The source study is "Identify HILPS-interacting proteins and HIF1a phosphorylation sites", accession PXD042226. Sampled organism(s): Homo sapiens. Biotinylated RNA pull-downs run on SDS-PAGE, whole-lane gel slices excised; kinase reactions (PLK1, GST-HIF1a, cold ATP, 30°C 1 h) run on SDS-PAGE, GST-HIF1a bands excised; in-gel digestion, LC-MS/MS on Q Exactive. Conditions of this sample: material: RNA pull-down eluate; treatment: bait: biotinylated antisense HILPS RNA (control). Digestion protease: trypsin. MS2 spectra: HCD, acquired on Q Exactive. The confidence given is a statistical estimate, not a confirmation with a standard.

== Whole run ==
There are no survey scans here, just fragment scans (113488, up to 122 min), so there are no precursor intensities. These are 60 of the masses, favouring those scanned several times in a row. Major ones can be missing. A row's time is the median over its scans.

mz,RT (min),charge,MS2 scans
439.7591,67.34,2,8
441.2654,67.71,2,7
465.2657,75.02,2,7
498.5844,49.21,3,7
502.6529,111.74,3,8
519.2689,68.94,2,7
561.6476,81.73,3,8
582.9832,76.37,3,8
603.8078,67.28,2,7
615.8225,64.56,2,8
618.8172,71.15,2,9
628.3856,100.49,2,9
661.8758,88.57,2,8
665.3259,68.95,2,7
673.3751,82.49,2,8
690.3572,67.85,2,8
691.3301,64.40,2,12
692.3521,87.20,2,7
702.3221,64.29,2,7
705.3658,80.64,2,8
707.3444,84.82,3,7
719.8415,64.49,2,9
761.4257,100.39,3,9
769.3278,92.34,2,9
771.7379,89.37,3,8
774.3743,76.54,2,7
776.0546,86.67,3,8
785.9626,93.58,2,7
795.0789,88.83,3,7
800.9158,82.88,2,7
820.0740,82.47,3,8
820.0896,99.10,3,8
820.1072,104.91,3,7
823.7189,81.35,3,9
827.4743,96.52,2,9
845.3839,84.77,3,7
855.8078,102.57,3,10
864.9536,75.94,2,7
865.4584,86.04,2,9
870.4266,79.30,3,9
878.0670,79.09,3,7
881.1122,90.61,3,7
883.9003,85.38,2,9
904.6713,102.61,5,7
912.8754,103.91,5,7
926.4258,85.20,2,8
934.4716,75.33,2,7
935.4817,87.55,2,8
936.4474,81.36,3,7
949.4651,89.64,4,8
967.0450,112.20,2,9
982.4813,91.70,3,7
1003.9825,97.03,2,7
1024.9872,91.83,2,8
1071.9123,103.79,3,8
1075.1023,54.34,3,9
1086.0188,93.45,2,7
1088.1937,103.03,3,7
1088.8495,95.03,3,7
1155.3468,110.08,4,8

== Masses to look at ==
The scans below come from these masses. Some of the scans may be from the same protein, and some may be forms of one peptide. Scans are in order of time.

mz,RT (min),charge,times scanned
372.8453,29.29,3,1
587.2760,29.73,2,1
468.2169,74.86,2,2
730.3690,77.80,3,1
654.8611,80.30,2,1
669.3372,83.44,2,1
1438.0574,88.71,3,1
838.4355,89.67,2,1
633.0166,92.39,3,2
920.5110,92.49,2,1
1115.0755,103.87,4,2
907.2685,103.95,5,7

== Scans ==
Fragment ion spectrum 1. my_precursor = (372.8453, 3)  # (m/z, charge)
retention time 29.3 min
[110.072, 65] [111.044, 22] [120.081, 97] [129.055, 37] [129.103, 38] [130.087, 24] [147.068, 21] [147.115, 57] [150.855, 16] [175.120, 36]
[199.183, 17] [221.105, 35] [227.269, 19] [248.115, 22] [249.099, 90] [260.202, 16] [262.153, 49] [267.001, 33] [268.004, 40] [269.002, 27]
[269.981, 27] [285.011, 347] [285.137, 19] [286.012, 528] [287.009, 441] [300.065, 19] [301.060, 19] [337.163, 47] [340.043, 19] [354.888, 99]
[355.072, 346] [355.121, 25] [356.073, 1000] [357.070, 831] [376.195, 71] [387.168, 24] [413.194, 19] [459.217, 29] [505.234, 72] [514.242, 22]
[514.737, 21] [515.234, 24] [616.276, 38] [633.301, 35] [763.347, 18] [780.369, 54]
Leading candidate: AQHFQENSR
Reliability: 0.90
Interpreted peaks: 175.120 y1 +R; 262.153 y2 +S; 376.195 y3 +N; 505.234 y4 +E; 633.301 y5 +Q; 780.369 y6 +F; 459.217 y7^2 +H; 337.163 b3 +AQH; 616.276 y5-NH3; 763.347 y6-NH3; 514.242 y8-H2O^2; 514.737 y8-NH3^2; 110.072 imm(H); 120.081 imm(F); 515.234 y8-NH3^2 13C

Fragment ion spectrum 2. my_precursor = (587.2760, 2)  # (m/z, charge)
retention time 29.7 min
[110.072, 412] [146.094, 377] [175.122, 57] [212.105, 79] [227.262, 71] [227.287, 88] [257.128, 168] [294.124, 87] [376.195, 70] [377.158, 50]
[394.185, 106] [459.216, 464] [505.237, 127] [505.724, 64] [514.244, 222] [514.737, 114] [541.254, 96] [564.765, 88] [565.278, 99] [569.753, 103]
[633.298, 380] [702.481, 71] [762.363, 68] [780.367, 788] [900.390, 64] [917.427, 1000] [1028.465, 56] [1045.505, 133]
Against scan 1, this peptide measures about 57.02 Da heavier. Recurring here: that scan's y1, y3, y4, y5, y6 and y7^2. Shifted by that mass: that scan's b3 to 394.185.
Leading candidate: (cam)-AQHFQENSR
Reliability: 0.70
Next best: other (0.30)
Interpreted peaks: 175.122 y1 +R; 376.195 y3 +NS; 505.237 y4 +E; 633.298 y5 +Q; 780.367 y6 +F; 917.427 y7 +H; 459.216 y7^2; 257.128 b2 +(cam)-AQ; 394.185 b3 +H; 541.254 b4 +F; 762.363 y6-H2O; 1028.465 y8-NH3; 514.244 y8-H2O^2; 514.737 y8-NH3^2; 377.158 b3-NH3; 110.072 imm(H)

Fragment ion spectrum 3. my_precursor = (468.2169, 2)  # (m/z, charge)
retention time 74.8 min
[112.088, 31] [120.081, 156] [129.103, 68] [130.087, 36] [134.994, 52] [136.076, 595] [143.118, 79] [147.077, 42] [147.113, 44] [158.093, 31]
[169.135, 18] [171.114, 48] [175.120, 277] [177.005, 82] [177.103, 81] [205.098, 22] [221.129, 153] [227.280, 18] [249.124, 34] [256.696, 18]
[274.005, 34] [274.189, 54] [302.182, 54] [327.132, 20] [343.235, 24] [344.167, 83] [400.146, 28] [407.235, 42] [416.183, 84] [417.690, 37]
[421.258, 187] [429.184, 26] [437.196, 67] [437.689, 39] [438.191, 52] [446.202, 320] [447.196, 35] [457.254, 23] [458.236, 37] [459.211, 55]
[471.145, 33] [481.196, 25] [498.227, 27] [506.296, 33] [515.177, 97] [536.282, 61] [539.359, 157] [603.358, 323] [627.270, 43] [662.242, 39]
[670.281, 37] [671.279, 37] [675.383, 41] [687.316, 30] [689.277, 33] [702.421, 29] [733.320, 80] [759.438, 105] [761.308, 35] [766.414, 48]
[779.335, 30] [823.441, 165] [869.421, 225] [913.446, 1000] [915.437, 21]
Leading candidate: unassigned

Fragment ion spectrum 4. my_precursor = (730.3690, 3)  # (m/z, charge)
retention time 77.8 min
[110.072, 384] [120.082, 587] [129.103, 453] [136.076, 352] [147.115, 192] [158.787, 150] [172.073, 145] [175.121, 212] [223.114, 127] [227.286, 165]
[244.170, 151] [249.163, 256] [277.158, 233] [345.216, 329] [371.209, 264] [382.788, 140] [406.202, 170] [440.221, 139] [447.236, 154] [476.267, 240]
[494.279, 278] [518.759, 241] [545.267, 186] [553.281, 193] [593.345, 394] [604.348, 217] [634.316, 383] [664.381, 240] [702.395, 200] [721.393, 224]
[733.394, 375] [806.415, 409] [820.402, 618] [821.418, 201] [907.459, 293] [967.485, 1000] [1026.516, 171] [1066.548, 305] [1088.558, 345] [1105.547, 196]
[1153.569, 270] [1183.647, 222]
Leading candidate: (cam)-VHTVVASNNGSVFSVEVDGSK
Reliability: 0.30
Next best: VH(cam)TVVASNNGSVFSVEVDGSK (0.10); other (0.60)
The peaks do not settle the modification site.
Interpreted peaks (first sequence): 147.115 y1 +K; 406.202 y4 +DGS; 634.316 y6 +EV; 820.402 y8 +SV; 967.485 y9 +F; 1066.548 y10 +V; 1153.569 y11 +S; 494.279 b4; 593.345 b5 +V; 664.381 b6 +A; 518.759 b10^2; 476.267 b4-H2O; 733.394 b7-H2O; 1105.547 b11-H2O; 553.281 b11-H2O^2; 129.103 a1; 172.073 internal-NG; 110.072 imm(H); 120.082 imm(F)

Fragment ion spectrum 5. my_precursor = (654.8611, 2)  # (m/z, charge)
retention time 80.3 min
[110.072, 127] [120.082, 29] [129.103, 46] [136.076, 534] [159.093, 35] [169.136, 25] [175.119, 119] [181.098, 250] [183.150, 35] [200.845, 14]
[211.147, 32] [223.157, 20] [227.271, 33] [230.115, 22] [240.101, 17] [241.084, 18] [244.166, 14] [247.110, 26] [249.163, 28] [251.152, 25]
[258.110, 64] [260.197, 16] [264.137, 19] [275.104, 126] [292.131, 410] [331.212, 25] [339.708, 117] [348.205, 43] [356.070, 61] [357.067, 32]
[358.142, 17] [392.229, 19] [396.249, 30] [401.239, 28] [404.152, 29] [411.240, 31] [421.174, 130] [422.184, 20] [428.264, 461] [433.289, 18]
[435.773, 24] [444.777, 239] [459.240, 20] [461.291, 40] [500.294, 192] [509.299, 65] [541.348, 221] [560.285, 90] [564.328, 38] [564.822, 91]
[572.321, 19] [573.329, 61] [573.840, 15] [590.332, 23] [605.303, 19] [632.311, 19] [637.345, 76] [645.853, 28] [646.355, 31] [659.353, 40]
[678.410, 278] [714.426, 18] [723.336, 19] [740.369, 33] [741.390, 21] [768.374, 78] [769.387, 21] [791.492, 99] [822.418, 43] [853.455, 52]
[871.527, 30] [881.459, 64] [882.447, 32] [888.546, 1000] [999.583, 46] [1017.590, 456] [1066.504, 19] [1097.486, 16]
Leading candidate: YQEPLHLPGVR
Reliability: 0.99
Interpreted peaks: 175.119 y1 +R; 331.212 y3 +GV; 428.264 y4 +P; 541.348 y5 +L; 678.410 y6 +H; 339.708 y6^2; 791.492 y7 +L; 396.249 y7^2; 888.546 y8 +P; 444.777 y8^2; 1017.590 y9 +E; 509.299 y9^2; 573.329 y10^2 +Q; 292.131 b2 +YQ; 421.174 b3 +E; 768.374 b6 +PLH; 881.459 b7 +L; 411.240 y4-NH3; 871.527 y8-NH3; 999.583 y9-H2O; 500.294 y9-H2O^2; 564.328 y10-H2O^2; 275.104 b2-NH3; 264.137 a2; 645.853 prec-H2O^2; 183.150 internal-PL-CO; 211.147 internal-PL; 223.157 internal-LH-CO; 230.115 internal-QE-CO; 240.101 internal-QE-H2O; 251.152 internal-LH; 258.110 internal-QE; 348.205 internal-PLH; 461.291 internal-PLHL; 110.072 imm(H); 136.076 imm(Y); 646.355 prec-H2O^2 13C

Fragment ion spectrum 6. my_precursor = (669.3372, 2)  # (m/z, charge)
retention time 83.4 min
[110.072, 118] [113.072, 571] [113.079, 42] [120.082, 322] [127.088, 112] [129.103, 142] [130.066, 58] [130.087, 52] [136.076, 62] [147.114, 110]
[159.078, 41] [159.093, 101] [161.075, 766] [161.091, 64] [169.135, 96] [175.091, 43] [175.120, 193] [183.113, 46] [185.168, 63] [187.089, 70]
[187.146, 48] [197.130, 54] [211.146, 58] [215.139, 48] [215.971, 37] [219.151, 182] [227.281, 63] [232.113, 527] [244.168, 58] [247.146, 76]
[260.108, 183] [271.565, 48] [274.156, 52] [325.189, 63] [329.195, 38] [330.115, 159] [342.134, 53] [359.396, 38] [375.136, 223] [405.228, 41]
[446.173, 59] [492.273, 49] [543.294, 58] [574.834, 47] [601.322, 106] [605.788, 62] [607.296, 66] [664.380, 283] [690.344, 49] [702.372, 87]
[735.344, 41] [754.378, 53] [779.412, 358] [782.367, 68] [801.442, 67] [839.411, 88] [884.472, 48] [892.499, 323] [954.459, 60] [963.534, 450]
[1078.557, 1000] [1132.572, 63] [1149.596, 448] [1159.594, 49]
Leading candidate: (cam)-MADALDNYVIR
Reliability: 0.60
Next best: M(cam)ADALDNYVIR (0.30)
The peaks do not settle the modification site.
Interpreted peaks (first sequence): 175.120 y1 +R; 664.380 y5; 779.412 y6 +D; 892.499 y7 +L; 963.534 y8 +A; 1078.557 y9 +D; 1149.596 y10 +A; 260.108 b2 +(cam)-MA; 375.136 b3 +D; 446.173 b4 +A; 1132.572 y10-NH3; 161.075 a1; 232.113 a2; 136.076 imm(Y)

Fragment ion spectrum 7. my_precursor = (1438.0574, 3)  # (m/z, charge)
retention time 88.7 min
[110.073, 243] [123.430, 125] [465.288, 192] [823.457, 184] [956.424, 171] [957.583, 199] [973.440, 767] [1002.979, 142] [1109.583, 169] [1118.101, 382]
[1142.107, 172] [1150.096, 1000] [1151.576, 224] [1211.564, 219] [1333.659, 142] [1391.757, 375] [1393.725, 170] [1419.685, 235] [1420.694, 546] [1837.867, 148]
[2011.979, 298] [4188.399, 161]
Leading candidate: none found

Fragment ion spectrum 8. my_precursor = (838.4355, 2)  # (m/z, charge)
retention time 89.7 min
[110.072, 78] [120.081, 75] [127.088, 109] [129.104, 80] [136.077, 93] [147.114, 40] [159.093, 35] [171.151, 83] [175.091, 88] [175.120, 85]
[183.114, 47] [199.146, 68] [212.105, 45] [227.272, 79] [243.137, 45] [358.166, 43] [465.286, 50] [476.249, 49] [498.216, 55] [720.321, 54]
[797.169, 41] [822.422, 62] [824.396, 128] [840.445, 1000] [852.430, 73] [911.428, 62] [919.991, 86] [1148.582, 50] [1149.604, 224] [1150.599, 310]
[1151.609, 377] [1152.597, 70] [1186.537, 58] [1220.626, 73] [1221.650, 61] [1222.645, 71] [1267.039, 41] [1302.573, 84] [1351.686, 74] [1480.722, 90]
Leading candidate: not identified

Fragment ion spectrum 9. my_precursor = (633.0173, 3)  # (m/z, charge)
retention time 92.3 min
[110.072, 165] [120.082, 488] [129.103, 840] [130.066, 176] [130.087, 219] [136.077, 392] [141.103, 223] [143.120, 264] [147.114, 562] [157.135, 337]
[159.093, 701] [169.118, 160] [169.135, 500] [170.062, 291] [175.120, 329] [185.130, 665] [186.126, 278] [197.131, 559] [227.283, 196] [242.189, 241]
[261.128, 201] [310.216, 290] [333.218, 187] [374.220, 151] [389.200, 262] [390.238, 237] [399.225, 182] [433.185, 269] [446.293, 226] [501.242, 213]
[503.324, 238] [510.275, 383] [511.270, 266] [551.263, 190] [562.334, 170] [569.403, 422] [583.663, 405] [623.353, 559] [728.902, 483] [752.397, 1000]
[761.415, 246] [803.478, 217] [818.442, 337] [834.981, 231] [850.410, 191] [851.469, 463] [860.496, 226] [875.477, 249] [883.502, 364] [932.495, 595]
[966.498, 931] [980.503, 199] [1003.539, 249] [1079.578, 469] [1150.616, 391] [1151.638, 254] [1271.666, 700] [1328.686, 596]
Leading candidate: MPVIKPDIANWE(cam)LSVK
Reliability: 0.50
Next best: other (0.50)
Interpreted peaks: 147.114 y1 +K; 333.218 y3 +SV; 446.293 y4 +L; 818.442 y6 +WE(cam); 932.495 y7 +N; 1003.539 y8 +A; 1328.686 y11 +PDI; 728.902 y12^2 +K; 834.981 y14^2 +VI; 883.502 y15^2 +P; 1079.578 b10; 129.103 y1-H2O; 130.087 y1-NH3; 310.216 internal-PVI; 159.093 imm(W)

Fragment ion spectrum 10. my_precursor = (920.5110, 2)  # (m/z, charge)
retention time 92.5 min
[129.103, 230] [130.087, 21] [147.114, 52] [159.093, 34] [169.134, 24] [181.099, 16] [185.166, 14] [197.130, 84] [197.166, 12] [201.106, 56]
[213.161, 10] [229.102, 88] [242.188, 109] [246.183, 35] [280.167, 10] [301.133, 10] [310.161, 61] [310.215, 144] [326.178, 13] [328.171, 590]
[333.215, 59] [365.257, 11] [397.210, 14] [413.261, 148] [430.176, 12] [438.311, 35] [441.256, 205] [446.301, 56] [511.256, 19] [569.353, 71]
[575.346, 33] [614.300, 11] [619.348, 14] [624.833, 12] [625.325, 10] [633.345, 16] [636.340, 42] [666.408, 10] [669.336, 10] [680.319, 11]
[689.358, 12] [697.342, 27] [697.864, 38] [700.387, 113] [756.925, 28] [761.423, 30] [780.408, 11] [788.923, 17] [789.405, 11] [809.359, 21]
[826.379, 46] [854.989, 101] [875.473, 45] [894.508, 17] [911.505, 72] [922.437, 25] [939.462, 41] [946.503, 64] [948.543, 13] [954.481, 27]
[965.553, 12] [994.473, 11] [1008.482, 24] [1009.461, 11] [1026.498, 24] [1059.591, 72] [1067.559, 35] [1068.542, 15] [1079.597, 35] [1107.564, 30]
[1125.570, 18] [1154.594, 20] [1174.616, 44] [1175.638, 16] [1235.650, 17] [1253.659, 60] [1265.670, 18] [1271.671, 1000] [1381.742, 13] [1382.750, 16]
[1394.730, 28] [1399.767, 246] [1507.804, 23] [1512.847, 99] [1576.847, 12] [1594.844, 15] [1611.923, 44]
Leading candidate: MPVIKPDIANWELSVK
Reliability: 0.99
Interpreted peaks: 147.114 y1 +K; 246.183 y2 +V; 333.215 y3 +S; 446.301 y4 +L; 575.346 y5 +E; 761.423 y6 +W; 875.473 y7 +N; 946.503 y8 +A; 1059.591 y9 +I; 1174.616 y10 +D; 1271.671 y11 +P; 636.340 y11^2; 1399.767 y12 +K; 700.387 y12^2; 1512.847 y13 +I; 756.925 y13^2; 1611.923 y14 +V; 854.989 y15^2 +P; 229.102 b2 +MP; 328.171 b3 +V; 441.256 b4 +I; 569.353 b5 +K; 666.408 b6 +P; 894.508 b8 +DI; 965.553 b9 +A; 1079.597 b10 +N; 1265.670 b11 +W; 633.345 b11^2; 1394.730 b12 +E; 697.864 b12^2; 1507.804 b13 +L; 1594.844 b14 +S; 129.103 y1-H2O; 130.087 y1-NH3; 1253.659 y11-H2O; 1381.742 y12-H2O; 1382.750 y12-NH3; 310.161 b3-H2O; 624.833 b11-NH3^2; 689.358 b12-NH3^2; 788.923 b14-H2O^2; 789.405 b14-NH3^2; 201.106 a2; 413.261 a4; 911.505 prec-H2O^2; 169.134 internal-PV-CO; 185.166 internal-VI-CO; 197.130 internal-PV; 213.161 internal-VI; 242.188 internal-IK; 301.133 internal-NW; 310.215 internal-PVI; 397.210 internal-PDIA; 430.176 internal-NWE; 438.311 internal-PVIK; 511.256 internal-PDIAN; 159.093 imm(W)

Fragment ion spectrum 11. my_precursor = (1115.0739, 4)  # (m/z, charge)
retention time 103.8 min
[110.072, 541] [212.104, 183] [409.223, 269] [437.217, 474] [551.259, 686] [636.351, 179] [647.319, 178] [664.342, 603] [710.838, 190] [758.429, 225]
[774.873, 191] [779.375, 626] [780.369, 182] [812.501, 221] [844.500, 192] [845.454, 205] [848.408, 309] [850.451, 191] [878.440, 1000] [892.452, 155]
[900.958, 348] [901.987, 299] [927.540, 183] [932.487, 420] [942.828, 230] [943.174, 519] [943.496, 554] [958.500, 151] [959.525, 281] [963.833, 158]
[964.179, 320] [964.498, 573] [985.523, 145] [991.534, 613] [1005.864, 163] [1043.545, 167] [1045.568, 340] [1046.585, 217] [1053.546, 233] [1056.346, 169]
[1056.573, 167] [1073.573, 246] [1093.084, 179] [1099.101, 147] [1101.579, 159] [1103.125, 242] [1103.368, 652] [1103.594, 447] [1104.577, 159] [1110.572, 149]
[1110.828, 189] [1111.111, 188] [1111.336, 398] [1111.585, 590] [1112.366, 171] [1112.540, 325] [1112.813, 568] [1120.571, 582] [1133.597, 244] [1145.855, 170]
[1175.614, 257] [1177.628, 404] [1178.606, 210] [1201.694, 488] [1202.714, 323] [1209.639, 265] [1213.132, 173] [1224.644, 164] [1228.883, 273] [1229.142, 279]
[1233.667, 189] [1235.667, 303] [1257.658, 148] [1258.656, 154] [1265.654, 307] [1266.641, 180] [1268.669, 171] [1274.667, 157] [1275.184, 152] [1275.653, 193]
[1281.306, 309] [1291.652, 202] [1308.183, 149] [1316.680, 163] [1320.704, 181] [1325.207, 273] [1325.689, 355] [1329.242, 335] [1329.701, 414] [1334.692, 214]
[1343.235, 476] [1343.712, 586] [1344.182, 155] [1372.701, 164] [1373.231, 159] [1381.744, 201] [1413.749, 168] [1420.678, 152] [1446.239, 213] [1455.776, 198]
Leading candidate: LGEHNIDVLEGNEQFINAAKIITHPNFNGNTLD(-h2o)NDIMLIK
Reliability: 0.20
Next best: LGEHNIDVLEGNEQFINAAKIITHPNFNGNTLDND(-h2o)IMLIK (0.20); other (0.60)
The peaks do not settle the modification site.
Interpreted peaks (first sequence): 943.496 y8; 1056.573 y9 +L; 636.351 y11^2 +NT; 900.958 y16^2; 1325.207 y24^2; 1381.744 y25^2 +I; 437.217 b4; 551.259 b5 +N; 664.342 b6 +I; 779.375 b7 +D; 878.440 b8 +V; 991.534 b9 +L; 1120.571 b10 +E; 1291.652 b12 +GN; 1420.678 b13 +E; 710.838 b13^2; 774.873 b14^2 +Q; 848.408 b15^2 +F; 1005.864 b27^3; 892.452 y16-NH3^2; 1316.680 y24-NH3^2; 1373.231 y25-NH3^2; 647.319 b6-NH3; 1320.704 b24-NH3^2; 409.223 a4; 850.451 a8; 1110.572 prec-H2O^4; 1110.828 prec-NH3^4; 110.072 imm(H)

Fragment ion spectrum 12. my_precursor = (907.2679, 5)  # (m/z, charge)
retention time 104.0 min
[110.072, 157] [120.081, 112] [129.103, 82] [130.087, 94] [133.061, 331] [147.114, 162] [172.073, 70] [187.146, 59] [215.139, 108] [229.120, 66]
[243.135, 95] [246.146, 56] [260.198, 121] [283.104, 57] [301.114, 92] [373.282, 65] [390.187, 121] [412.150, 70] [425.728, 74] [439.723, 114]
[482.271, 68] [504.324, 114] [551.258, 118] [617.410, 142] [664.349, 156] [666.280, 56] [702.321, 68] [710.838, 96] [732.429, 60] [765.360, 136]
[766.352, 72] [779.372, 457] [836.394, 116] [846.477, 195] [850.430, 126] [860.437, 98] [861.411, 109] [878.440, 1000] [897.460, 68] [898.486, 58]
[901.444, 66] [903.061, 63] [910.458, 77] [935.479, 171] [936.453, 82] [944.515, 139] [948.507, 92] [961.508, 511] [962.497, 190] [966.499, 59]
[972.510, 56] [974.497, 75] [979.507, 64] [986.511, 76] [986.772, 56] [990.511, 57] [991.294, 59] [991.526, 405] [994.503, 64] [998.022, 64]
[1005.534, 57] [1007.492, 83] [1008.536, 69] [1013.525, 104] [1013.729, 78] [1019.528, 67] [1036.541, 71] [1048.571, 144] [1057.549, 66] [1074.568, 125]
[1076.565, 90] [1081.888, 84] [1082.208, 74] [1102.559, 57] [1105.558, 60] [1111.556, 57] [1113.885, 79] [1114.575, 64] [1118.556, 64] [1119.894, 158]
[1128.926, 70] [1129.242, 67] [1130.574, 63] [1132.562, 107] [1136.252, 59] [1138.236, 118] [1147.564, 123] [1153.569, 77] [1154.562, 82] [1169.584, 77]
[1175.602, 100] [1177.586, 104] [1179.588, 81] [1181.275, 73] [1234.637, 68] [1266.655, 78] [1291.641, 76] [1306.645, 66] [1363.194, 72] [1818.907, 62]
Leading candidate: LGEHNIDVLEGNEQFINAAKIITH(cam)PNFNGNTLDNDIMLIK
Reliability: 0.45
Next best: LGEHNIDVLEGNEQFINAAK(cam)IITHPNFNGNTLDNDIMLIK (0.20); other (0.35)
The peaks do not settle the modification site.
Interpreted peaks (first sequence): 147.114 y1 +K; 260.198 y2 +I; 373.282 y3 +L; 187.146 y3^2; 504.324 y4 +M; 617.410 y5 +I; 732.429 y6 +D; 846.477 y7 +N; 961.508 y8 +D; 1818.907 y16; 1234.637 y21^2; 1138.236 y30^3; 1181.275 y31^3 +E; 551.258 b5; 664.349 b6 +I; 779.372 b7 +D; 390.187 b7^2; 878.440 b8 +V; 439.723 b8^2; 991.526 b9 +L; 1177.586 b11 +EG; 1291.641 b12 +N; 710.838 b13^2 +E; 1081.888 b29^3; 1119.894 b30^3 +N; 1153.569 b31^3 +T; 129.103 y1-H2O; 130.087 y1-NH3; 1057.549 y9-NH3; 901.444 y16-NH3^2; 1105.558 y19-NH3^2; 860.437 b8-H2O; 861.411 b8-NH3; 974.497 b9-NH3; 1102.559 b10-H2O; 702.321 b13-NH3^2; 766.352 b14-NH3^2; 172.073 internal-GN; 215.139 internal-IT; 229.120 internal-ID; 243.135 internal-LE; 283.104 internal-EGN-H2O; 301.114 internal-EGN; 110.072 imm(H); 120.081 imm(F)

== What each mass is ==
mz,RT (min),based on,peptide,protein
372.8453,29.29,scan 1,AQHFQENSR,PCCA
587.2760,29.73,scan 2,(cam)-AQHFQENSR (uncertain),"PCCA, if the peptide is right"
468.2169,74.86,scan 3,unassigned,-
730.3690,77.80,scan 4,(cam)-VHTVVASNNGSVFSVEVDGSK (only a guess),"PCCA, if the peptide is right"
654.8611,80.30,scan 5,YQEPLHLPGVR,PCCA
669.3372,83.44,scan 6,(cam)-MADALDNYVIR (site uncertain),PCCA
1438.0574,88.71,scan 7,unassigned,-
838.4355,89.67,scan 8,unassigned,-
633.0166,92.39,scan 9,MPVIKPDIANWE(cam)LSVK (uncertain),"PCCA, if the peptide is right"
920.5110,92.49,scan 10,MPVIKPDIANWELSVK,PCCA
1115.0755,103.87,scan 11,LGEHNIDVLEGNEQFINAAKIITHPNFNGNTLD(-h2o)NDIMLIK (only a guess),"Trypsin (P00761) of Sus scrofa, a contaminant, if the peptide is right"
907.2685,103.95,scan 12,LGEHNIDVLEGNEQFINAAKIITH(cam)PNFNGNTLDNDIMLIK (only a guess),"Trypsin (P00761) of Sus scrofa, a contaminant, if the peptide is right"

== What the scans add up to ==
- Scans 1, 5, 6 and 10: 4 peptides of Propionyl-CoA carboxylase alpha chain, mitochondrial (PCCA, P05165). These scans cover residues 420-430, 466-476 and 540-564 of its 728 residues. Scans 2, 4 and 9 may belong here too.